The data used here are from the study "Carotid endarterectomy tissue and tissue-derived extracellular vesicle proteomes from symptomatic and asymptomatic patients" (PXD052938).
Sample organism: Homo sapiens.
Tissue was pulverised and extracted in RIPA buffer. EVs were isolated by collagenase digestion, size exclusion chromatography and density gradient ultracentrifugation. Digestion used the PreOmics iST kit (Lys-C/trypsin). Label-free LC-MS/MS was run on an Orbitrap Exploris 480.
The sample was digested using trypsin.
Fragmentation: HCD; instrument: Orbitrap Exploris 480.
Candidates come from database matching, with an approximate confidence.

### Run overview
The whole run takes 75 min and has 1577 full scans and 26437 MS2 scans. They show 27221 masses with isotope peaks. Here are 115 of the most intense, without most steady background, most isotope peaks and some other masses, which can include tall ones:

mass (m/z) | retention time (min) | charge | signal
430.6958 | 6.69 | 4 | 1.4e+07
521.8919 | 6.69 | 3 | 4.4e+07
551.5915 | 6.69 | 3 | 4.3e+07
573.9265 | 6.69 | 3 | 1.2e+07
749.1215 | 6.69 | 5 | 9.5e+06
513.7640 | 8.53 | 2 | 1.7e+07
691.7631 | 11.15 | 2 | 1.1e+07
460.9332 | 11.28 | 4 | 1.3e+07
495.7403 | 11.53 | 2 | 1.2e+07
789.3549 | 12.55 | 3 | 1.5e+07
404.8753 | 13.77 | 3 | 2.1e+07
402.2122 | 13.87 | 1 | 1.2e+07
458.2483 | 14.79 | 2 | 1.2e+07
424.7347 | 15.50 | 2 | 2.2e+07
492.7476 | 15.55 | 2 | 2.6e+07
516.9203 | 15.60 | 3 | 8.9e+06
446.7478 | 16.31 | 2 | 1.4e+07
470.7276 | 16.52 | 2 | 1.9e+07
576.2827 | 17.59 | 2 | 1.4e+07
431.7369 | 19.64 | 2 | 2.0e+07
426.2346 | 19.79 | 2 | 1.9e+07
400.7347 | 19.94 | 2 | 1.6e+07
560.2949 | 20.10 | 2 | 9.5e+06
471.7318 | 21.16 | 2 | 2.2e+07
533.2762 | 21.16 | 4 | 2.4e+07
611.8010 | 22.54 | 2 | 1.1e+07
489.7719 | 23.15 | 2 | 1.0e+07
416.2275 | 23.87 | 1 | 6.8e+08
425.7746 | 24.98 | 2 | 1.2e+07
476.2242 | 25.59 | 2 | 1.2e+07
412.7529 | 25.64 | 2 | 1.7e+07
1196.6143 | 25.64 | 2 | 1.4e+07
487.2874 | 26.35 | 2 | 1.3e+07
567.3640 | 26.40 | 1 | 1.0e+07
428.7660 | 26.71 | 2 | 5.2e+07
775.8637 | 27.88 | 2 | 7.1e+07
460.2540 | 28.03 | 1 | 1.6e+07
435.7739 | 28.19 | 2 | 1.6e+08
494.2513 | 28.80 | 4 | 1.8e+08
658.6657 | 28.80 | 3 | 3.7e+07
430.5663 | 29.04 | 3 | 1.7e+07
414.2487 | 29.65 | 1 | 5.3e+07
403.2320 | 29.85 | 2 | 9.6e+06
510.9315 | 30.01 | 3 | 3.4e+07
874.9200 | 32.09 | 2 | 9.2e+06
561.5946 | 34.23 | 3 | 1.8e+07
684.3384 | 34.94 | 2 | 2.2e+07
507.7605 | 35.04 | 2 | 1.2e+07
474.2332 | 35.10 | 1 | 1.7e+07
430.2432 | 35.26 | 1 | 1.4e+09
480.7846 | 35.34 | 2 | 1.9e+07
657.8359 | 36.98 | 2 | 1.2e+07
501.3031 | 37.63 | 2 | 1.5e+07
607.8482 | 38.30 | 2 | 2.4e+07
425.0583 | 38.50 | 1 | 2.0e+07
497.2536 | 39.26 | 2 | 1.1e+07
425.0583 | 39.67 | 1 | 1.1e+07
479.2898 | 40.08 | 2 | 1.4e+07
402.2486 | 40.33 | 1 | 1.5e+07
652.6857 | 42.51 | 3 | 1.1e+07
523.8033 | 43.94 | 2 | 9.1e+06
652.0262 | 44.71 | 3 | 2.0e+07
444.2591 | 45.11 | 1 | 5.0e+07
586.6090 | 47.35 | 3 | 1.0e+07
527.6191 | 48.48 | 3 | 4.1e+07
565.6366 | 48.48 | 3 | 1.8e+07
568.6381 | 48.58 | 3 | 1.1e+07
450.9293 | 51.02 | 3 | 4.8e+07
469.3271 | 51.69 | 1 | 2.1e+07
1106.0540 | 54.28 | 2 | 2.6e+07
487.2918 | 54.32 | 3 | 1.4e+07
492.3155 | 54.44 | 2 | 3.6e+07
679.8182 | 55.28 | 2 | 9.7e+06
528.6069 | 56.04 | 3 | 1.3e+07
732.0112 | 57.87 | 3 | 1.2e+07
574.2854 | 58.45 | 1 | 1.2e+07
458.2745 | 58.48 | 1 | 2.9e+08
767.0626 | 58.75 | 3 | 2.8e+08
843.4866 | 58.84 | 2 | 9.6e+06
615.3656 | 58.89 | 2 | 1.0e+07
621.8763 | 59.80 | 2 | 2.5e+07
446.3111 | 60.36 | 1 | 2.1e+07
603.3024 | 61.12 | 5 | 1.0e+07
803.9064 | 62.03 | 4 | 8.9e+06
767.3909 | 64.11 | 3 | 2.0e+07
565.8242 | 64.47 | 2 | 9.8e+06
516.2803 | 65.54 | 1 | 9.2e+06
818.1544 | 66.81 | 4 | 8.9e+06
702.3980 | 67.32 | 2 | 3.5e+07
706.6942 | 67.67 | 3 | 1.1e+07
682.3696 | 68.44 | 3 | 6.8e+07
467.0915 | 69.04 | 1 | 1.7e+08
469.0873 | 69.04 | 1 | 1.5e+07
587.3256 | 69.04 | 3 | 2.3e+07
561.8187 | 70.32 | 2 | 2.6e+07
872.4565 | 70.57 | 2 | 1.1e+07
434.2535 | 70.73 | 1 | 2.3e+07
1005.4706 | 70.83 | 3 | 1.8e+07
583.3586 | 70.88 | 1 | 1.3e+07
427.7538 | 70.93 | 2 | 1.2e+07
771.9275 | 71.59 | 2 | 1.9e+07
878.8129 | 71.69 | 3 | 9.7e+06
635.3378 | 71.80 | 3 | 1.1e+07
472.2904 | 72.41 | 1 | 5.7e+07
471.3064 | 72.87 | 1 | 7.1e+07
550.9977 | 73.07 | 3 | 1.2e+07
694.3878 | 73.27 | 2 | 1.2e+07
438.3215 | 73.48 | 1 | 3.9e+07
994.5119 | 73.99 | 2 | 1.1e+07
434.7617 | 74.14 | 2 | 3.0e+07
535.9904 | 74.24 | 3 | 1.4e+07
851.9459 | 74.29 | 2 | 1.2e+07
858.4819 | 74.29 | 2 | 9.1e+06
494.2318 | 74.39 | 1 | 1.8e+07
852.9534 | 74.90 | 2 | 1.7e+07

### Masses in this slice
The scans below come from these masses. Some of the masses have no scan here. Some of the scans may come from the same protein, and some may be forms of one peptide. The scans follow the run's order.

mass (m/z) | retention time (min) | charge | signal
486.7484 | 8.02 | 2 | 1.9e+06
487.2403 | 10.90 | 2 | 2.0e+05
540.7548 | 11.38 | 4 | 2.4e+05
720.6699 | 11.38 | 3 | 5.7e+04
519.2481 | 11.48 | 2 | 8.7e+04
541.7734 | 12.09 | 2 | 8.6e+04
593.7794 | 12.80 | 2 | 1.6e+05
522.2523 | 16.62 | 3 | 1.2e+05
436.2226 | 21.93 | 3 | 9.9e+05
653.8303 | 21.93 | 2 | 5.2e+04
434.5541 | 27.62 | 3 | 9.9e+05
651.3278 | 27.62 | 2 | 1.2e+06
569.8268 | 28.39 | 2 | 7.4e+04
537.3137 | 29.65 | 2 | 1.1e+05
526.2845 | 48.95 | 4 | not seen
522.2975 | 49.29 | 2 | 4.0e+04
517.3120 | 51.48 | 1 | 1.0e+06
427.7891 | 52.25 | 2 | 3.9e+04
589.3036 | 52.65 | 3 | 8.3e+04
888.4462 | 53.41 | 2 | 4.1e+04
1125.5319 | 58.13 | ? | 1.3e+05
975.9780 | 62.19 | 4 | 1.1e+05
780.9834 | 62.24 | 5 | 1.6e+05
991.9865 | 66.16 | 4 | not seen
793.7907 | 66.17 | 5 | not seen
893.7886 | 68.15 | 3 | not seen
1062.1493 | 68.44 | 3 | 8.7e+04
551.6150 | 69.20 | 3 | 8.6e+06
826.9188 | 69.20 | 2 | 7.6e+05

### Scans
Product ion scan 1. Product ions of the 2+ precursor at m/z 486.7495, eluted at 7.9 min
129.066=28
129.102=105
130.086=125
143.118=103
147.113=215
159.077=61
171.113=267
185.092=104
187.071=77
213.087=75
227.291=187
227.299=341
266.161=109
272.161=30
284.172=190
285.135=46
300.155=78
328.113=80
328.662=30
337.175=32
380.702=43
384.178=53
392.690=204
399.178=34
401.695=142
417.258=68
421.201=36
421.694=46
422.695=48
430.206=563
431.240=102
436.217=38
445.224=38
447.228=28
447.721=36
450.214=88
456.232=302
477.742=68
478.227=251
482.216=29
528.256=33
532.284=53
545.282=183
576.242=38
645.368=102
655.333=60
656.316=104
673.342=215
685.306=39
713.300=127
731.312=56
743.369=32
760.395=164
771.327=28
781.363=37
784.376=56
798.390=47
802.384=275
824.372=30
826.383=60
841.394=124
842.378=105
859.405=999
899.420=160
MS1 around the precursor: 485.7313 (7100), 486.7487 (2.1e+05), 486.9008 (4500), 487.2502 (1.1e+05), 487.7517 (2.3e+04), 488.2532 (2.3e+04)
Rank 1: LGEQNFHK
Certainty: 99%
Other contenders: nothing close
Peaks accounted for: 129.102 = y_1-H2O, 130.086 = y_1-NH3, 143.118 = a_2, 147.113 = y_1, 159.077 = internal-GE-CO, 171.113 = b_2, 187.071 = internal-GE, 266.161 = y_2-H2O, 272.161 = a_3, 284.172 = y_2, 285.135 = internal-FH, 300.155 = b_3, 328.662 = y_5-NH3^2, 337.175 = y_5^2, 392.690 = y_6-H2O^2, 399.178 = internal-NFH, 401.695 = y_6^2, 421.201 = y_7-H2O^2, 421.694 = y_7-NH3^2, 430.206 = y_7^2, 431.240 = y_3, 477.742 = prec-H2O^2, 528.256 = y_4-NH3, 545.282 = y_4, 656.316 = y_5-NH3, 673.342 = y_5, 784.376 = y_6-H2O, 798.390 = a_7, 802.384 = y_6, 826.383 = b_7, 841.394 = y_7-H2O, 842.378 = y_7-NH3, 859.405 = y_7

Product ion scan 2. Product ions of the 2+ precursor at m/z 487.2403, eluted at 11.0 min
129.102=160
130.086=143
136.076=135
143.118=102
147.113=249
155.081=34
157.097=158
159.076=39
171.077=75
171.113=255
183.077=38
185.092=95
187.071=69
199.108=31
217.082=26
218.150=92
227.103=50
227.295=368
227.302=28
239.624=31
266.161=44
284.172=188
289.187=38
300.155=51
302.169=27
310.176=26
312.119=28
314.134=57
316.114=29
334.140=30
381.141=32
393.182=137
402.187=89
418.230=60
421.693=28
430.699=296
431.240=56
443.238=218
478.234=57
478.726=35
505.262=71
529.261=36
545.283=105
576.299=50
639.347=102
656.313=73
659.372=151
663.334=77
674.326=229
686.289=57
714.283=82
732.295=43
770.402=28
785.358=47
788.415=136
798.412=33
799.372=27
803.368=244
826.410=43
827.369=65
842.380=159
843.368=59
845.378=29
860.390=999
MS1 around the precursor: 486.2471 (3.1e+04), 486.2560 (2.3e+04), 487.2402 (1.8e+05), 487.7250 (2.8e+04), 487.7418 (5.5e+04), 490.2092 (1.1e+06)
Relative to scan 1, this peptide measures about 0.98 Da heavier. Shared peaks include that scan's b_2, b_3, y_1, y_2, y_3 and y_4. Shifted by that mass, divided by the ion's charge: scan 1's b_7 to 827.369, y_5 to 674.326, y_6 to 803.368, y_6^2 to 402.187, y_7 to 860.390.
Rank 1: LGEQ[+0.9840]NFHK
Certainty: 95%
Other contenders: nothing close
Peaks accounted for: 129.102 = y_1-H2O, 130.086 = y_1-NH3, 143.118 = a_2, 147.113 = y_1, 159.076 = internal-GE-CO, 171.113 = b_2, 187.071 = internal-GE, 266.161 = y_2-H2O, 284.172 = y_2, 300.155 = b_3, 316.114 = internal-GEQ[+0.9840], 393.182 = y_6-H2O^2, 402.187 = y_6^2, 421.693 = y_7-H2O^2, 430.699 = y_7^2, 431.240 = y_3, 478.234 = prec-H2O^2, 478.726 = prec-NH3^2, 545.283 = y_4, 674.326 = y_5, 785.358 = y_6-H2O, 799.372 = a_7, 803.368 = y_6, 827.369 = b_7, 842.380 = y_7-H2O, 843.368 = y_7-NH3, 860.390 = y_7

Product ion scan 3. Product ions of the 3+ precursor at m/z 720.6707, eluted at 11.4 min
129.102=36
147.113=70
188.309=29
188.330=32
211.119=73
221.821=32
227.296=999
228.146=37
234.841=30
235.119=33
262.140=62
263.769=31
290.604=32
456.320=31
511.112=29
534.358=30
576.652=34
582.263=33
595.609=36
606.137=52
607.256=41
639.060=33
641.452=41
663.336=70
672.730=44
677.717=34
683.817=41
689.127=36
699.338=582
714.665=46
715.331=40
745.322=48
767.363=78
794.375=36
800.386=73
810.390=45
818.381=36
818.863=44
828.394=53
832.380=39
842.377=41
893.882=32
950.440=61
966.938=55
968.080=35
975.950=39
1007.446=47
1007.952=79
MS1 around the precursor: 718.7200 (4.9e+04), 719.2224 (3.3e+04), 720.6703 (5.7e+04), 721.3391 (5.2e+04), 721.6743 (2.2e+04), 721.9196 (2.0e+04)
Rank 1: ARPPQEDM[+15.9949]TDREQLTNDK
Certainty: 90%
Other contenders: nothing close
Peaks accounted for: 129.102 = y_1-H2O, 147.113 = y_1, 211.119 = b_2-NH3, 228.146 = b_2, 262.140 = y_2, 683.817 = y_11^2, 699.338 = prec-CH4SO^3, 714.665 = prec-H2O^3, 794.375 = b_7, 842.377 = b_14^2, 966.938 = y_16^2, 1007.446 = b_17^2, 1007.952 = b_17^2+i

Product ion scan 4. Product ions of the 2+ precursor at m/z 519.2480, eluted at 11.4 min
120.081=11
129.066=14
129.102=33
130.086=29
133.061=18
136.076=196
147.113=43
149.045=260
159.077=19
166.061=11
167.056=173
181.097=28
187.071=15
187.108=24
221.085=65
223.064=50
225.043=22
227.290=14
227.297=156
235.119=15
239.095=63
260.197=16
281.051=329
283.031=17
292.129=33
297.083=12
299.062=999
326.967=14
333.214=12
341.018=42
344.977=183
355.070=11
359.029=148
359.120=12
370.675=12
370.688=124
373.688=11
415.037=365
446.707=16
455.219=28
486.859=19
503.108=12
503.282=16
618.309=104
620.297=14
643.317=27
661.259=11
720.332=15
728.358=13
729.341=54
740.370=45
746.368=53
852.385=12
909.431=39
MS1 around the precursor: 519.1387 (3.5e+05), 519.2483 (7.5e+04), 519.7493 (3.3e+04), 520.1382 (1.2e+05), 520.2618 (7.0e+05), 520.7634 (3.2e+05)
Rank 1: GAYQN[+0.9840]NEIK
Certainty: 90%
Other contenders: nothing close
Peaks accounted for: 129.066 = b_2, 129.102 = y_1-H2O, 130.086 = y_1-NH3, 136.076 = Imm-Y, 147.113 = y_1, 260.197 = y_2, 292.129 = b_3, 373.688 = y_6^2, 446.707 = y_7-NH3^2, 455.219 = y_7^2, 503.282 = y_4, 618.309 = y_5, 728.358 = y_6-H2O, 729.341 = y_6-NH3, 746.368 = y_6, 909.431 = y_7

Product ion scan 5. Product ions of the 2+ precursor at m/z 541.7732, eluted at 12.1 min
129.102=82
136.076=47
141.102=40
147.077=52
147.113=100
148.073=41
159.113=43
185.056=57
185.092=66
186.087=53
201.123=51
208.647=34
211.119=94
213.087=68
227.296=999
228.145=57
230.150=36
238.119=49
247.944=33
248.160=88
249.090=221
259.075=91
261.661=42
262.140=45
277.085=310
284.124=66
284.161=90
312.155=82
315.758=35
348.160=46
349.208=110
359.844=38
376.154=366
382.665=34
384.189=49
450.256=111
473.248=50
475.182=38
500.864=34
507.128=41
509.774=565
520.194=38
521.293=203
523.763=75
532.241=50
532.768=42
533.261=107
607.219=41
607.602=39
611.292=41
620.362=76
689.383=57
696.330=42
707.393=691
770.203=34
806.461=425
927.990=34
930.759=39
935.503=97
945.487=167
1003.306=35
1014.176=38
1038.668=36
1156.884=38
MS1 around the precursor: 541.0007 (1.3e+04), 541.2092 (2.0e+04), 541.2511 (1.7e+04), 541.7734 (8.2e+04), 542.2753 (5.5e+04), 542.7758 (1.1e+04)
Rank 1: M[+15.9949]EVSVATTTK
Certainty: 99%
Other contenders: nothing close
Peaks accounted for: 129.102 = y_1-H2O, 147.113 = y_1, 213.087 = b_2-CH4SO, 230.150 = y_2-H2O, 248.160 = y_2, 249.090 = a_2, 259.075 = b_2-H2O, 277.085 = b_2, 312.155 = b_3-CH4SO, 348.160 = a_3, 349.208 = y_3, 376.154 = b_3, 450.256 = y_4, 509.774 = prec-CH4SO^2, 521.293 = y_5, 532.768 = prec-H2O^2, 533.261 = prec-NH3^2, 620.362 = y_6, 689.383 = y_7-H2O, 707.393 = y_7, 806.461 = y_8, 935.503 = y_9

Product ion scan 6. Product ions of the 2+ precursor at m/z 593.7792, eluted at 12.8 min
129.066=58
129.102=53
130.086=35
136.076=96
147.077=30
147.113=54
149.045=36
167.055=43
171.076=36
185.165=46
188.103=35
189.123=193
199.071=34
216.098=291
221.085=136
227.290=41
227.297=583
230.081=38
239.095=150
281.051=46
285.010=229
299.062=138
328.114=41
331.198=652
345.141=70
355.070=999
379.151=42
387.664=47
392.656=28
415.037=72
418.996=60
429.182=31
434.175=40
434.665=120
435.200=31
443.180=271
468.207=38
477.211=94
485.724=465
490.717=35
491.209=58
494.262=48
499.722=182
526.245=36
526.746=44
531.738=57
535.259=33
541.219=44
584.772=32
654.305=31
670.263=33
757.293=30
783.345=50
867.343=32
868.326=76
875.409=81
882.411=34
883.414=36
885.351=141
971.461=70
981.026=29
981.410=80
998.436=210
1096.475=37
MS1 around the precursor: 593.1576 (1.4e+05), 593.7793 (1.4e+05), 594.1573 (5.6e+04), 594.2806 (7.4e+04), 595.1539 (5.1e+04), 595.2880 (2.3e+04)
Rank 1: TNEQM[+15.9949]HQLVA
Certainty: 98%
Other contenders: nothing close
Peaks accounted for: 188.103 = a_2, 189.123 = y_2, 199.071 = b_2-NH3, 216.098 = b_2, 328.114 = b_3-NH3, 345.141 = b_3, 379.151 = b_6^2, 434.175 = b_7-H2O^2, 434.665 = b_7-NH3^2, 443.180 = b_7^2, 490.717 = b_8-H2O^2, 491.209 = b_8-NH3^2, 499.722 = b_8^2, 526.245 = internal-M[+15.9949]HQL, 541.219 = internal-QM[+15.9949]HQ, 584.772 = prec-H2O^2, 757.293 = b_6, 867.343 = b_7-H2O, 868.326 = b_7-NH3, 885.351 = b_7, 971.461 = y_8, 981.410 = b_8-NH3, 998.436 = b_8

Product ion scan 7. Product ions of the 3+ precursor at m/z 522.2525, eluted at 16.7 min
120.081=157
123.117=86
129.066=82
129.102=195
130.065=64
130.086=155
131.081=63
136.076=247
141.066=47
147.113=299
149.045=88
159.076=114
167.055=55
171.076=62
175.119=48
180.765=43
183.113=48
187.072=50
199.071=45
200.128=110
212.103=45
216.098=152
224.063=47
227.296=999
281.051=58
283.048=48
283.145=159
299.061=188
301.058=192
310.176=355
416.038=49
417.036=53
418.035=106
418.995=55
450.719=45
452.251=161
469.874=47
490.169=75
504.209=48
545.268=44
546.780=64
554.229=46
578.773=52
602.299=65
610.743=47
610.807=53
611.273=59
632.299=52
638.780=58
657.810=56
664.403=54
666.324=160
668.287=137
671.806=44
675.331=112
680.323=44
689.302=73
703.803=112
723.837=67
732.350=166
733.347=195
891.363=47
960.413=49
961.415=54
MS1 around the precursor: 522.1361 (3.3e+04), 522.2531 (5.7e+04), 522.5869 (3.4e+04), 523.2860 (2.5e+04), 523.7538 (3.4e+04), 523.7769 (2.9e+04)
Rank 1: TNEQM[+15.9949]H[+15.9949]QLVAAYK
Certainty: 75%
Other contenders: another sequence or form [25%]
Peaks accounted for: 129.102 = y_1-H2O, 130.086 = y_1-NH3, 136.076 = Imm-Y, 147.113 = y_1, 199.071 = b_2-NH3, 216.098 = b_2, 310.176 = y_2, 452.251 = y_4, 546.780 = y_9^2, 602.299 = y_10-NH3^2, 610.807 = y_10^2, 664.403 = y_6, 666.324 = y_11-H2O^2, 675.331 = y_11^2, 723.837 = y_12-NH3^2, 732.350 = y_12^2

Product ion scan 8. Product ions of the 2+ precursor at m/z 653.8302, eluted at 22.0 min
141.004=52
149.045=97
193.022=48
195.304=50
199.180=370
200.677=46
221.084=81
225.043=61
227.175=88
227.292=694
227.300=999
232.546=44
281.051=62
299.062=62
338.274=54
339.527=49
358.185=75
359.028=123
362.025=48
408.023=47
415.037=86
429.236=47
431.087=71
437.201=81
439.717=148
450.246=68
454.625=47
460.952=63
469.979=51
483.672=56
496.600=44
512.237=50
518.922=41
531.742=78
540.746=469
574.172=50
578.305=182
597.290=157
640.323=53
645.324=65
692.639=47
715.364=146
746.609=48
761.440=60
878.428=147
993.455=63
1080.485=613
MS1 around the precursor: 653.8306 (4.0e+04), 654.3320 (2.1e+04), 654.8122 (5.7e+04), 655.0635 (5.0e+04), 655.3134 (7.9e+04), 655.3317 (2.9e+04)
Rank 1: IISDYHQQFR
Certainty: 99%
Other contenders: nothing close
Peaks accounted for: 199.180 = a_2, 227.175 = b_2, 358.185 = y_5^2, 429.236 = b_4, 439.717 = y_6^2, 450.246 = y_3, 531.742 = y_8-H2O^2, 540.746 = y_8^2, 578.305 = y_4, 597.290 = y_9^2, 645.324 = prec-NH3^2, 715.364 = y_5, 878.428 = y_6, 993.455 = y_7, 1080.485 = y_8

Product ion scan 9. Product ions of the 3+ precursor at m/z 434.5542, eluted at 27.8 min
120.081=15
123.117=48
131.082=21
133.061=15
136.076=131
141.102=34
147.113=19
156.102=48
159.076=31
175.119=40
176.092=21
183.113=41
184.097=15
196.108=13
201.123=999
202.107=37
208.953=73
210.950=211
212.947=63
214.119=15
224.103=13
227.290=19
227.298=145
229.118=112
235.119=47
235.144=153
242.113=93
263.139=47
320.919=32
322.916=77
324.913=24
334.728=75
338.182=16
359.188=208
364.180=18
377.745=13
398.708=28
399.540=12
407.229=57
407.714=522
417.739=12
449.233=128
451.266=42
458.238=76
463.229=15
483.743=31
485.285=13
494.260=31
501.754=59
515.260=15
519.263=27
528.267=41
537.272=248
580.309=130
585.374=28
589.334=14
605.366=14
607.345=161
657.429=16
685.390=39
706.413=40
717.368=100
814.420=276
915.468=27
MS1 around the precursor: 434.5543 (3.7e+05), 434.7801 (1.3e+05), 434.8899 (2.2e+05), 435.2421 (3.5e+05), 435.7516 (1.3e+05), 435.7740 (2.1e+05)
Rank 1: DIASTPHELYR
Certainty: 99%
Other contenders: nothing close
Peaks accounted for: 131.082 = internal-AS-CO, 136.076 = Imm-Y, 159.076 = internal-AS, 175.119 = y_1, 201.123 = a_2, 229.118 = b_2, 235.119 = internal-PH, 338.182 = y_2, 359.188 = y_5^2, 398.708 = y_6-H2O^2, 407.714 = y_6^2, 449.233 = y_7-H2O^2, 451.266 = y_3, 458.238 = y_7^2, 501.754 = y_8^2, 528.267 = y_9-H2O^2, 537.272 = y_9^2, 580.309 = y_4, 717.368 = y_5, 814.420 = y_6, 915.468 = y_7
Probably mixed in: YVLSPYK, charge 2, m/z 435.24; its peaks: 147.113 = y_1, 263.139 = b_2, 407.229 = y_3, 494.260 = y_4, 607.345 = y_5, 706.413 = y_6

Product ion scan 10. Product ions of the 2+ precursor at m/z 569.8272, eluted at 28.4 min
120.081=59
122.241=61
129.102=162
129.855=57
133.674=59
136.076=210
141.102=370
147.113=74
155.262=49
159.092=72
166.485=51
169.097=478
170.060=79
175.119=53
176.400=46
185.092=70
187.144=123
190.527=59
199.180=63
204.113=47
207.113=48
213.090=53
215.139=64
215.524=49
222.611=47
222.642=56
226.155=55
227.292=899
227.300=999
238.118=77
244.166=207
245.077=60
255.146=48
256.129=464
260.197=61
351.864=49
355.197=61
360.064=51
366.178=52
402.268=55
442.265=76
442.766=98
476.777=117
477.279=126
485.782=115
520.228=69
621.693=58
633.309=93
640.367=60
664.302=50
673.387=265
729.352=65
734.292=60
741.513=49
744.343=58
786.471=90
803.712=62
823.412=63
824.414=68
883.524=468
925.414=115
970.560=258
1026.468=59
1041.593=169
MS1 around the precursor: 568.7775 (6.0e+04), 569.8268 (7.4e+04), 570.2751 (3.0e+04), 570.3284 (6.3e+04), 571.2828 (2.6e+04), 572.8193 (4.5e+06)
Rank 1: PASPISTIQPK
Certainty: 99%
Other contenders: nothing close
Peaks accounted for: 129.102 = y_1-H2O, 141.102 = a_2, 147.113 = y_1, 169.097 = b_2, 226.155 = y_2-H2O, 238.118 = b_3-H2O, 244.166 = y_2, 256.129 = b_3, 355.197 = y_3-NH3, 442.265 = y_8^2, 476.777 = y_9-H2O^2, 477.279 = y_9-H2O^2+i, 485.782 = y_9^2, 640.367 = internal-PISTIQ, 673.387 = y_6, 786.471 = y_7, 883.524 = y_8, 970.560 = y_9, 1041.593 = y_10

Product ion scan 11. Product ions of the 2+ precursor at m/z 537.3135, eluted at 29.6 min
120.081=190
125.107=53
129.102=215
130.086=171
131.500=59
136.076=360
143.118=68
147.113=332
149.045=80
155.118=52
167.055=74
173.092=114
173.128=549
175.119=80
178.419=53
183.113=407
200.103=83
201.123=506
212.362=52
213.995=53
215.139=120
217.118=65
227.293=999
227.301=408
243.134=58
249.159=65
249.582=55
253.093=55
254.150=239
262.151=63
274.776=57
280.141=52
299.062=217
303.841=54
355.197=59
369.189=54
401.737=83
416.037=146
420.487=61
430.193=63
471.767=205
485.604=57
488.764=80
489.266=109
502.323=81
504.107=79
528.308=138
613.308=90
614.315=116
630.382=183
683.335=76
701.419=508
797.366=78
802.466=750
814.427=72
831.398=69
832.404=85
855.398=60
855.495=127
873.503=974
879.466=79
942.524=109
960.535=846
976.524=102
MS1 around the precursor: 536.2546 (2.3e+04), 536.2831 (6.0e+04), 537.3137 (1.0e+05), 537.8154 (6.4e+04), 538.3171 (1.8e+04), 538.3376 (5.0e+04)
Rank 1: LSATAQEIIK
Certainty: 99%
Other contenders: nothing close
Peaks accounted for: 129.102 = y_1-H2O, 130.086 = y_1-NH3, 147.113 = y_1, 173.092 = internal-AT, 173.128 = a_2, 183.113 = b_2-H2O, 200.103 = internal-AQ, 201.123 = b_2, 215.139 = internal-EI-CO, 243.134 = internal-EI, 254.150 = b_3-H2O, 355.197 = b_4-H2O, 401.737 = y_7^2, 430.193 = internal-TAQE, 471.767 = y_9-H2O^2, 502.323 = y_4, 528.308 = prec-H2O^2, 630.382 = y_5, 683.335 = b_7-H2O, 701.419 = y_6, 802.466 = y_7, 814.427 = b_8, 855.495 = y_8-H2O, 873.503 = y_8, 942.524 = y_9-H2O, 960.535 = y_9

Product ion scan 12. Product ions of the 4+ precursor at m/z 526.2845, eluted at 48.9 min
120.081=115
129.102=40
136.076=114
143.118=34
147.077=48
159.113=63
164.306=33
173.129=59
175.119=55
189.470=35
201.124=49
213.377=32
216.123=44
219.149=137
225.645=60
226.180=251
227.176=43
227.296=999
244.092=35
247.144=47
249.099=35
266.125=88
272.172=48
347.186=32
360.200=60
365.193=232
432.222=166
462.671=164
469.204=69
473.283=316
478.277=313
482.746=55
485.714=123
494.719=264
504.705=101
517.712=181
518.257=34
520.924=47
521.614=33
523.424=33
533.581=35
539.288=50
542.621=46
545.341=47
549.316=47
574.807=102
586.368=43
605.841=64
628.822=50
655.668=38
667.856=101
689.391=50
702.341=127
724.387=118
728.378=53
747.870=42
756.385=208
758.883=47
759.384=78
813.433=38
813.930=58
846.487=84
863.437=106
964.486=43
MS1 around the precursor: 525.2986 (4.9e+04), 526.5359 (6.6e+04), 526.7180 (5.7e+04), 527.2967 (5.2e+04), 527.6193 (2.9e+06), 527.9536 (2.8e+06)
Rank 1: HQVIIGDENHLM[+15.9949]LIINAR
Certainty: 99%
Other contenders: nothing close
Peaks accounted for: 175.119 = y_1, 249.099 = b_2-NH3, 266.125 = b_2, 347.186 = b_3-H2O, 360.200 = y_3, 365.193 = b_3, 473.283 = y_4, 478.277 = b_4, 586.368 = y_5, 605.841 = y_10^2, 628.822 = b_11^2, 702.341 = b_12^2, 724.387 = y_13-CH4SO^2, 747.870 = y_13-NH3^2, 756.385 = y_13^2, 758.883 = b_13^2, 759.384 = b_13^2+i, 846.487 = y_7

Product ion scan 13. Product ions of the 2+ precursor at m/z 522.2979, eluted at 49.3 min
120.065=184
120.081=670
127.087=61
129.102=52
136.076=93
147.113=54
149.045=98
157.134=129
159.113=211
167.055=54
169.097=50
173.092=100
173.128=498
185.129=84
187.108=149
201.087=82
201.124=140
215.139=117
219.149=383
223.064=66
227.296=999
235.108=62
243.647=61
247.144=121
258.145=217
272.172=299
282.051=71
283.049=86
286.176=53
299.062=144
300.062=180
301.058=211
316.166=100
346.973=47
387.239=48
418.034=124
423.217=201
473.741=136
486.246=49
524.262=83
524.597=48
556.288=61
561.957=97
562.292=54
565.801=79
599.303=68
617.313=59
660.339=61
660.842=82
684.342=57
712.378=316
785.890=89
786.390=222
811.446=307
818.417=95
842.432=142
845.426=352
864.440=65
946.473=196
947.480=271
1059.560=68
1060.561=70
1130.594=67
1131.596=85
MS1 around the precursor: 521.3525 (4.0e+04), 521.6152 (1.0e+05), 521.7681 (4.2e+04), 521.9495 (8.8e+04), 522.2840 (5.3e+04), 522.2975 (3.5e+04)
Rank 1: GTVHFAVVIT
Certainty: 55%
Other contenders: another sequence or form [45%]
Peaks accounted for: 120.065 = y_1, 120.081 = Imm-F, 215.139 = y_2-H2O, 258.145 = b_3, 524.262 = b_5-H2O, 712.378 = b_7, 811.446 = b_8

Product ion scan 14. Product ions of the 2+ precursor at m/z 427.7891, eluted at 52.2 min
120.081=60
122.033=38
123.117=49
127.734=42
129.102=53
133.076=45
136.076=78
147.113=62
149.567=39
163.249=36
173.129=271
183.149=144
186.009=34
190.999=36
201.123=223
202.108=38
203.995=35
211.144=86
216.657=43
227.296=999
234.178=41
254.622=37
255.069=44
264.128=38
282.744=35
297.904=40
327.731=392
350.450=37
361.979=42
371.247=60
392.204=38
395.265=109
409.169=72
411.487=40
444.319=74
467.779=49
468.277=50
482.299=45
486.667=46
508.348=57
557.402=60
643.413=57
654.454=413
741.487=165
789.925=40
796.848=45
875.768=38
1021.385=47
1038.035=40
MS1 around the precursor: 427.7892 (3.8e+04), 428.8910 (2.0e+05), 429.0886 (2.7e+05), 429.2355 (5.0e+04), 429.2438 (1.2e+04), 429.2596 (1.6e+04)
Rank 1: ISPLALIK
Certainty: 99%
Other contenders: nothing close
Peaks accounted for: 129.102 = y_1-H2O, 147.113 = y_1, 173.129 = a_2, 201.123 = b_2, 327.731 = y_6^2, 371.247 = y_7^2, 395.265 = internal-PLAL, 444.319 = y_4, 482.299 = b_5, 508.348 = internal-PLALI, 557.402 = y_5, 654.454 = y_6, 741.487 = y_7

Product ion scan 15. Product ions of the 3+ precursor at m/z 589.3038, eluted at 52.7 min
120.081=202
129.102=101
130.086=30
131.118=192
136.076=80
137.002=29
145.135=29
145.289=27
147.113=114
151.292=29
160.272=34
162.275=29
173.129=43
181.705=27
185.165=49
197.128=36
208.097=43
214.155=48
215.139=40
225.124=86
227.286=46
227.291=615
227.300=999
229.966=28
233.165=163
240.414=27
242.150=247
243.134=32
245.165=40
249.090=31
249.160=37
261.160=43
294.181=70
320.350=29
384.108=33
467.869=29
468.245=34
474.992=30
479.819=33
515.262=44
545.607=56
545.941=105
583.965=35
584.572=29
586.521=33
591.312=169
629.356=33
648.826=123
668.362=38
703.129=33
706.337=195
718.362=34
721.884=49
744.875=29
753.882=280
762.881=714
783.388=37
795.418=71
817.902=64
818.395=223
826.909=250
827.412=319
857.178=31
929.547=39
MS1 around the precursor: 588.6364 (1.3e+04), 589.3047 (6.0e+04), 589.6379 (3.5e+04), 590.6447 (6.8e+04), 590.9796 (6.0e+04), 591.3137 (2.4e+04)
Rank 1: IQLDDERIDSLSSFK
Certainty: 99%
Other contenders: nothing close
Peaks accounted for: 120.081 = Imm-F, 129.102 = y_1-H2O, 130.086 = y_1-NH3, 147.113 = y_1, 214.155 = a_2, 225.124 = b_2-NH3, 242.150 = b_2, 294.181 = y_2, 468.245 = y_4, 591.312 = y_10^2, 648.826 = y_11^2, 668.362 = y_6, 706.337 = y_12^2, 753.882 = y_13-H2O^2, 762.881 = y_13^2, 783.388 = y_7, 817.902 = y_14-H2O^2, 818.395 = y_14-NH3^2, 826.909 = y_14^2, 827.412 = y_14^2+i

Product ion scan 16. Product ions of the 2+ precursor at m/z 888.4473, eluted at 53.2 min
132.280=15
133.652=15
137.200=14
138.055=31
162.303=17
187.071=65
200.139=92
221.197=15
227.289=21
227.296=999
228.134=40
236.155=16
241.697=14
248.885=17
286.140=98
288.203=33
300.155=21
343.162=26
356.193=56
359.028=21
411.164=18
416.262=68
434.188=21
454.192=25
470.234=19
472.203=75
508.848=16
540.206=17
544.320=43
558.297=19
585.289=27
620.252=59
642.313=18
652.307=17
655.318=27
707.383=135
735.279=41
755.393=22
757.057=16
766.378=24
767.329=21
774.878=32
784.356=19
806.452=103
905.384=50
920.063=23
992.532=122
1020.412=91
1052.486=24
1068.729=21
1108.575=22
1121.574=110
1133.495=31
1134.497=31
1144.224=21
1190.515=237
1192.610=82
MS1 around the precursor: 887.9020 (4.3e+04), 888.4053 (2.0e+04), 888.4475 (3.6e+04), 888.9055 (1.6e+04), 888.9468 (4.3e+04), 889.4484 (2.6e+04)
Rank 1: NLQNNAEWVYQGAIR
Certainty: 99%
Other contenders: nothing close
Peaks accounted for: 200.139 = a_2, 228.134 = b_2, 288.203 = y_2, 356.193 = b_3, 416.262 = y_4, 470.234 = b_4, 544.320 = y_5, 655.318 = b_6, 707.383 = y_6, 767.329 = b_7-NH3, 774.878 = y_13^2, 784.356 = b_7, 806.452 = y_7, 992.532 = y_8, 1052.486 = b_9-NH3, 1121.574 = y_9, 1192.610 = y_10
Probably mixed in: GEVGEIGLDGLDGEDGDK, charge 2, m/z 887.90; its peaks: 187.071 = b_2, 286.140 = b_3, 343.162 = b_4, 434.188 = y_4, 472.203 = b_5, 585.289 = b_6, 620.252 = y_6, 642.313 = b_7, 735.279 = y_7, 755.393 = b_8, 905.384 = y_9, 1020.412 = y_10, 1133.495 = y_11, 1190.515 = y_12

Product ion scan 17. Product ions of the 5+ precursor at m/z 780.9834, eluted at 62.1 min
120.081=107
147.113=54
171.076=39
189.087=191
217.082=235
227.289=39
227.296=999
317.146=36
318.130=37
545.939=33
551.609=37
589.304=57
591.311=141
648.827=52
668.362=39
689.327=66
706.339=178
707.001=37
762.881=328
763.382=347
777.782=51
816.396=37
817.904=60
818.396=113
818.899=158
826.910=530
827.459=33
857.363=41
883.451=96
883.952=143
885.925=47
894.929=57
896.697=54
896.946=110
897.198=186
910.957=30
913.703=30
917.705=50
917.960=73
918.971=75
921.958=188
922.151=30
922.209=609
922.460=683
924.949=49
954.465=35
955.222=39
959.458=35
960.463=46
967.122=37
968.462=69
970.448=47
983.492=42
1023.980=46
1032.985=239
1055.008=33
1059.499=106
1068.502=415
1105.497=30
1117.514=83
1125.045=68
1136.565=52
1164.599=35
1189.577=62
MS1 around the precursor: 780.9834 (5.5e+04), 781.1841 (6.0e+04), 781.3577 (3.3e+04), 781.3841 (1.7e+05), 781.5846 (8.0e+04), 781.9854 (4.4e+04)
Against scan 15, the neutral mass is about 2134.99 Da heavier. The peaks in common include that scan's y_1, y_6, y_10^2, y_11^2, y_12^2, y_13^2 and y_14^2.
Rank 1: SETGTRVGVVQYSHEGTFEAIQLDDERIDSLSSFK
Certainty: 90%
Other contenders: nothing close
Peaks accounted for: 120.081 = Imm-F, 147.113 = y_1, 189.087 = a_2, 217.082 = b_2, 318.130 = b_3, 551.609 = y_14^3, 589.304 = y_15^3, 591.311 = y_10^2, 648.827 = y_11^2, 668.362 = y_6, 706.339 = y_12^2, 762.881 = y_13^2, 763.382 = y_13^2+i, 817.904 = y_14-H2O^2, 818.396 = y_14-NH3^2, 818.899 = y_14-NH3^2+i, 826.910 = y_14^2, 883.451 = y_15^2, 883.952 = y_15^2+i, 885.925 = b_17-H2O^2, 894.929 = b_17^2, 918.971 = y_16^2, 959.458 = b_18-H2O^2, 968.462 = b_18^2, 983.492 = y_17^2, 1023.980 = b_19-H2O^2, 1032.985 = b_19^2, 1059.499 = b_20-H2O^2, 1068.502 = b_20^2, 1125.045 = b_21^2, 1164.599 = y_10-NH3

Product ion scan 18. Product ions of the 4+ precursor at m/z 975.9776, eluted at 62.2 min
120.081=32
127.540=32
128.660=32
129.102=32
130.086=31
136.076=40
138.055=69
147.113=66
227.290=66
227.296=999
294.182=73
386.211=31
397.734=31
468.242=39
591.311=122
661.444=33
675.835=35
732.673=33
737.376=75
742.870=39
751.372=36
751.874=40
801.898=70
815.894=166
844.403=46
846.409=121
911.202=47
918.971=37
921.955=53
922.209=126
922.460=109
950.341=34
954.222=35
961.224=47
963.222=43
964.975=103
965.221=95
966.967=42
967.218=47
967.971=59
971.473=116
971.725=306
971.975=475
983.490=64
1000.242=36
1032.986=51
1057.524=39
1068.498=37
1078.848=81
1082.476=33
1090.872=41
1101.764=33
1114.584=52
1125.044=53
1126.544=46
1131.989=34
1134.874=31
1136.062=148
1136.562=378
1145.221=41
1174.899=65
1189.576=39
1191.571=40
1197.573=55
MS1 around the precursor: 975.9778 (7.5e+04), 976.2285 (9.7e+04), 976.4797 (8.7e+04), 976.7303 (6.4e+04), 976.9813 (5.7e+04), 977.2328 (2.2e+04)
The same neutral mass as scan 17, in a different charge state and at about the same time. Shared peaks include scan 17's b_19^2, b_20^2, b_21^2, y_1, y_10^2, y_16^2 and y_17^2.
Rank 1: SETGTRVGVVQYSHEGTFEAIQLDDERIDSLSSFK
Certainty: 90%
Other contenders: nothing close
Peaks accounted for: 120.081 = Imm-F, 129.102 = y_1-H2O, 130.086 = y_1-NH3, 136.076 = Imm-Y, 147.113 = y_1, 294.182 = y_2, 468.242 = y_4, 591.311 = y_10^2, 751.372 = b_14^2, 751.874 = b_14^2+i, 815.894 = b_15^2, 844.403 = b_16^2, 846.409 = y_22^3, 918.971 = y_16^2, 921.955 = y_33^4, 922.209 = y_33^4+i, 922.460 = y_33^4+2i, 954.222 = y_34^4, 971.473 = prec-H2O^4, 971.725 = prec-NH3^4, 971.975 = prec-NH3^4+i, 983.490 = y_17^2, 1032.986 = b_19^2, 1068.498 = b_20^2, 1114.584 = b_11, 1125.044 = b_21^2, 1136.062 = y_20^2, 1136.562 = y_20^2+i, 1145.221 = b_31^3, 1191.571 = y_21-H2O^2

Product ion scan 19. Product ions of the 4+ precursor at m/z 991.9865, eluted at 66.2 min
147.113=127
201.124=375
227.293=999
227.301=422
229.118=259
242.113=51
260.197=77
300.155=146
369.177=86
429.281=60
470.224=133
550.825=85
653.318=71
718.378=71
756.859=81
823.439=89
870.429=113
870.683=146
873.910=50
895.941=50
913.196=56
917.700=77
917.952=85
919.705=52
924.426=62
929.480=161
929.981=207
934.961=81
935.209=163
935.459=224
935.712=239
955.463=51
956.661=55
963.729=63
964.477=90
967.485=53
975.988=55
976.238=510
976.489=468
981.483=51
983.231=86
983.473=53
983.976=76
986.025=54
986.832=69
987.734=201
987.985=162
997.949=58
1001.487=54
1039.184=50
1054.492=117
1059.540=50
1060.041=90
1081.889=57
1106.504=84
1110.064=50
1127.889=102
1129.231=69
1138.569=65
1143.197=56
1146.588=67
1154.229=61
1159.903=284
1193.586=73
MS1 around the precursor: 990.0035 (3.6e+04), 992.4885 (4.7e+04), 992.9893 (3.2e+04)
Rank 1: DIASTPHELYRNDYATM[+15.9949]LPDSTEIDQDTINRIIK
Certainty: 90%
Other contenders: nothing close
Peaks accounted for: 147.113 = y_1, 201.124 = a_2, 229.118 = b_2, 260.197 = y_2, 300.155 = b_3, 369.177 = b_4-H2O, 429.281 = y_7^2, 470.224 = b_5-H2O, 550.825 = y_9^2, 756.859 = b_13^2, 823.439 = y_14^2, 873.910 = b_15^2, 924.426 = b_16^2, 929.480 = y_16^2, 929.981 = y_16^2+i, 934.961 = y_32^4, 935.209 = y_32^4+i, 935.459 = y_32^4+2i, 935.712 = y_32^4+3i, 964.477 = b_9, 975.988 = prec-CH4SO^4, 986.025 = y_17^2, 987.734 = prec-NH3^4, 987.985 = prec-NH3^4+i, 997.949 = b_17^2, 1054.492 = b_18^2, 1059.540 = y_18^2, 1060.041 = y_18^2+i, 1110.064 = y_19^2, 1159.903 = y_29^3, 1193.586 = y_30^3

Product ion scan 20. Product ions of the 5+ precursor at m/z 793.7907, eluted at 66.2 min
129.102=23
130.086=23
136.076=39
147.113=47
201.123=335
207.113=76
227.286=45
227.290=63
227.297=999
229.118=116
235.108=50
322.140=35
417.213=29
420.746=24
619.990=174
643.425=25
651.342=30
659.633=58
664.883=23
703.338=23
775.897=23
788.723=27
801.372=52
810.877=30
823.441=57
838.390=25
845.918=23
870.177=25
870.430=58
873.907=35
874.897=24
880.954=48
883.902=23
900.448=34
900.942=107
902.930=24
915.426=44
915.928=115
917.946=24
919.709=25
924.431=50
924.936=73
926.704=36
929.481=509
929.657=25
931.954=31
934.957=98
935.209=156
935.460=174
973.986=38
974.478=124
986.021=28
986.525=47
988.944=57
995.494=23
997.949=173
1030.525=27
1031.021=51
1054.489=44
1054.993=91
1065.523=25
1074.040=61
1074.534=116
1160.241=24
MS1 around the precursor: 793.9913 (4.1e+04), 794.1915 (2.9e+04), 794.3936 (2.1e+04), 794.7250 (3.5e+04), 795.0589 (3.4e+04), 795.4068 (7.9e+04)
The same neutral mass as scan 19, at another charge and at about the same time. The peaks in common include that scan's b_15^2, b_16^2, b_17^2, b_18^2, y_1, y_14^2, y_16^2 and y_17^2.
Rank 1: DIASTPHELYRNDYATM[+15.9949]LPDSTEIDQDTINRIIK
Certainty: 90%
Other contenders: nothing close
Peaks accounted for: 129.102 = y_1-H2O, 130.086 = y_1-NH3, 136.076 = Imm-Y, 147.113 = y_1, 201.123 = a_2, 229.118 = b_2, 619.990 = y_16^3, 643.425 = y_5, 664.883 = y_11^2, 823.441 = y_14^2, 838.390 = b_14^2, 873.907 = b_15^2, 880.954 = y_15^2, 915.426 = b_16-H2O^2, 924.431 = b_16^2, 924.936 = b_16^2+i, 929.481 = y_16^2, 986.021 = y_17^2, 986.525 = y_17^2+i, 988.944 = b_17-H2O^2, 997.949 = b_17^2, 1054.489 = b_18^2, 1054.993 = b_18^2+i

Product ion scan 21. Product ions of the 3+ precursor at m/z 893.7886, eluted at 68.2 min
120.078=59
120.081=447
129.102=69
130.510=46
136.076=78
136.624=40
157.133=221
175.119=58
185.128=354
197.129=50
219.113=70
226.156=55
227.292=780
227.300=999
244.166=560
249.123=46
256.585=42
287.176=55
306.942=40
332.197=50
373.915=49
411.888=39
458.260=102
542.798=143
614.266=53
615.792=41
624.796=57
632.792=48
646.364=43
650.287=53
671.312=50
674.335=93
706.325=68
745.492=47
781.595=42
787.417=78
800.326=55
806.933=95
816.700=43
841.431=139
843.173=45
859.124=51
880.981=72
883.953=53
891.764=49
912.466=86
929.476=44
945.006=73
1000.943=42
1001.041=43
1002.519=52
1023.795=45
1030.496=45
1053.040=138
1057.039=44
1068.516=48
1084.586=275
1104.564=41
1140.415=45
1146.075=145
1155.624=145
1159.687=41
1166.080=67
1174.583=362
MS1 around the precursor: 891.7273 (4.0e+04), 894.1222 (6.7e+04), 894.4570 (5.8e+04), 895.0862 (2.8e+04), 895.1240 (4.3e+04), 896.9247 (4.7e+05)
Rank 1: IAFGGETDEATRYIAPTVLTDVDPK
Certainty: 99%
Other contenders: nothing close
Peaks accounted for: 120.081 = Imm-F, 129.102 = y_1-H2O, 136.076 = Imm-Y, 157.133 = a_2, 185.128 = b_2, 219.113 = internal-AF, 226.156 = y_2-H2O, 244.166 = y_2, 332.197 = b_3, 458.260 = y_4, 542.798 = y_10^2, 615.792 = b_12-H2O^2, 624.796 = b_12^2, 674.335 = y_6, 706.325 = b_13^2, 787.417 = y_7, 945.006 = y_17^2, 1002.519 = y_18^2, 1053.040 = y_19^2, 1084.586 = y_10, 1146.075 = y_21^2, 1155.624 = y_11, 1166.080 = y_22-NH3^2, 1174.583 = y_22^2

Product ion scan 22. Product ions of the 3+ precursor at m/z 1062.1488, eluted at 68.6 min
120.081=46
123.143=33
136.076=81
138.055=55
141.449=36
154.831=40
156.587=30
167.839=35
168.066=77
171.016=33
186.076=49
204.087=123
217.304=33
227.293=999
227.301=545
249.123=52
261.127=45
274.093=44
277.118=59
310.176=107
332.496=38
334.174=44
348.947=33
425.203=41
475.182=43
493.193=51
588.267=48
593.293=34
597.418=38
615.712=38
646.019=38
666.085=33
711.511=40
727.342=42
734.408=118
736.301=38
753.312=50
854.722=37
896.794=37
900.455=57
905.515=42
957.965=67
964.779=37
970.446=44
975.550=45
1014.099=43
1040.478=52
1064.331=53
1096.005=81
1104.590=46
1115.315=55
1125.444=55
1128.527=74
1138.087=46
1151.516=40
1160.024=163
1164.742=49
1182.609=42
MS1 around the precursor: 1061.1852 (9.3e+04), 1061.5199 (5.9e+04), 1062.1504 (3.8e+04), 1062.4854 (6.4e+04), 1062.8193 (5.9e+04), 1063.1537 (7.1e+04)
Rank 1: EFTDLM[+15.9949]IEM[+15.9949]EDQTNDVHEAGIPVLDYK
Certainty: 90%
Other contenders: nothing close
Peaks accounted for: 120.081 = Imm-F, 136.076 = Imm-Y, 249.123 = a_2, 277.118 = b_2, 310.176 = y_2, 425.203 = y_3, 475.182 = b_4-H2O, 493.193 = b_4, 588.267 = b_5-H2O, 734.408 = y_6, 753.312 = b_6, 975.550 = y_9, 1104.590 = y_10, 1151.516 = y_20-NH3^2, 1160.024 = y_20^2

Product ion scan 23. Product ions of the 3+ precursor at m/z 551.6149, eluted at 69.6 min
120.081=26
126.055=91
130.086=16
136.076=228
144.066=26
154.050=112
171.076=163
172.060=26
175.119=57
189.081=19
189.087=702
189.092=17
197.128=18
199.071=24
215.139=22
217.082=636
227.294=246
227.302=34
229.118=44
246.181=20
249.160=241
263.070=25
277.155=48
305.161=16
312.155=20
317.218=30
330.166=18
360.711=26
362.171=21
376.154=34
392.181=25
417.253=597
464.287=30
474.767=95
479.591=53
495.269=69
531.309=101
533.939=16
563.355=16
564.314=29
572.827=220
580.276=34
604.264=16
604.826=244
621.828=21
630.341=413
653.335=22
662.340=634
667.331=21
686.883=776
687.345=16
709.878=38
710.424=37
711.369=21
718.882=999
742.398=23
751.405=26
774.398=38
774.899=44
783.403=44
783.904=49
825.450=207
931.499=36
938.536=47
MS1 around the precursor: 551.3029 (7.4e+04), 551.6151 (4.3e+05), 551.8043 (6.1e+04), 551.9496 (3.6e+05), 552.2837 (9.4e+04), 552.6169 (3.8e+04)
Rank 1: SELDM[+15.9949]LDIREIFR
Certainty: 99%
Other contenders: nothing close
Peaks accounted for: 120.081 = Imm-F, 175.119 = y_1, 189.087 = a_2, 199.071 = b_2-H2O, 217.082 = b_2, 229.118 = internal-LD, 263.070 = internal-DM[+15.9949], 305.161 = y_2-NH3, 312.155 = b_3-H2O, 330.166 = b_3, 360.711 = y_5^2, 376.154 = internal-LDM[+15.9949], 417.253 = y_6^2, 474.767 = y_7^2, 479.591 = y_11^3, 531.309 = y_8^2, 564.314 = y_4, 572.827 = y_9-CH4SO^2, 604.826 = y_9^2, 630.341 = y_10-CH4SO^2, 653.335 = y_10-H2O^2, 662.340 = y_10^2, 686.883 = y_11-CH4SO^2, 709.878 = y_11-H2O^2, 718.882 = y_11^2, 751.405 = y_12-CH4SO^2, 774.398 = y_12-H2O^2, 774.899 = y_12-H2O^2+i, 783.403 = y_12^2, 783.904 = y_12^2+i, 931.499 = y_7-NH3
Probably mixed in: YLDFVFAVK, charge 2, m/z 551.30; its peaks: 246.181 = y_2, 277.155 = b_2, 317.218 = y_3, 392.181 = b_3, 464.287 = y_4, 563.355 = y_5, 710.424 = y_6, 825.450 = y_7, 938.536 = y_8

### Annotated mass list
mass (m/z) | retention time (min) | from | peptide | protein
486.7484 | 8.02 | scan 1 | LGEQNFHK | COL6A2
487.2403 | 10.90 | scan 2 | LGEQ[+0.9840]NFHK | COL6A2
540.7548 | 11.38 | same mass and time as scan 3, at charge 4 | ARPPQEDM[+15.9949]TDREQLTNDK | ITGA8
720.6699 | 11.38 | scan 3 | ARPPQEDM[+15.9949]TDREQLTNDK | ITGA8
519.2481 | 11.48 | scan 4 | GAYQN[+0.9840]NEIK | APOB
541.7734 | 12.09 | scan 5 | M[+15.9949]EVSVATTTK | APOB
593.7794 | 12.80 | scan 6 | TNEQM[+15.9949]HQLVA | ANXA6
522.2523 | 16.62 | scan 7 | TNEQM[+15.9949]H[+15.9949]QLVAAYK (uncertain) | ANXA6, if the peptide is right
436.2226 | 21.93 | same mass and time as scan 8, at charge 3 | IISDYHQQFR | APOB
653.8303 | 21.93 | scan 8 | IISDYHQQFR | APOB
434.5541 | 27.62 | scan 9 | DIASTPHELYR | COL6A2
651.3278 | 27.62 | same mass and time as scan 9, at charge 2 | DIASTPHELYR | COL6A2
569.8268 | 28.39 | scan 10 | PASPISTIQPK | C8G
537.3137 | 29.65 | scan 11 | LSATAQEIIK | APOB
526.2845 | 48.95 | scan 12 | HQVIIGDENHLM[+15.9949]LIINAR | ITGA8
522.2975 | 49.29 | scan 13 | GTVHFAVVIT (uncertain) | COL6A2, if the peptide is right
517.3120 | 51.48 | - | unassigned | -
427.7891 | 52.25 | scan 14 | ISPLALIK | APOB
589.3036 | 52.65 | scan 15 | IQLDDERIDSLSSFK | COL6A2
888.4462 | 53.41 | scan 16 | NLQNNAEWVYQGAIR | APOB
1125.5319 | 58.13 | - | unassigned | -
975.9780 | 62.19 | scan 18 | SETGTRVGVVQYSHEGTFEAIQLDDERIDSLSSFK | COL6A2
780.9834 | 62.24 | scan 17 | SETGTRVGVVQYSHEGTFEAIQLDDERIDSLSSFK | COL6A2
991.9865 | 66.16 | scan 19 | DIASTPHELYRNDYATM[+15.9949]LPDSTEIDQDTINRIIK | COL6A2
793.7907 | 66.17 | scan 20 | DIASTPHELYRNDYATM[+15.9949]LPDSTEIDQDTINRIIK | COL6A2
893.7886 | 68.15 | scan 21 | IAFGGETDEATRYIAPTVLTDVDPK | ALDH3A2
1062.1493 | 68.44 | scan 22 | EFTDLM[+15.9949]IEM[+15.9949]EDQTNDVHEAGIPVLDYK | PLXNB2
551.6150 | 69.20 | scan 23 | SELDM[+15.9949]LDIREIFR | ANXA6
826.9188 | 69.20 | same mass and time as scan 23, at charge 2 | SELDM[+15.9949]LDIREIFR | ANXA6

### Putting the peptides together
- Scans 1, 2, 9, 15, 17, 18, 19 and 20: 5 peptides of Collagen alpha-2(VI) chain (COL6A2, P12110). These scans cover residues 203-236, 654-688 and 844-851 of its 1019 residues. Scan 13 may belong here too.
- Scans 3 and 12: 2 peptides of Integrin alpha-8 (ITGA8, P53708). These scans cover residues 660-677 and 1042-1059 of its 1063 residues.
- Scans 4, 5, 8, 11, 14 and 16: 6 peptides of Apolipoprotein B-100 (APOB, P04114). These scans cover residues 222-229, 1829-1837, 3421-3430, 4107-4121, 4469-4478 and 4487-4496 of its 4563 residues.
- Scans 6 and 23: 2 peptides of Annexin A6 (ANXA6, P08133). These scans cover residues 123-132 and 282-294 of its 673 residues. Scan 7 may belong here too.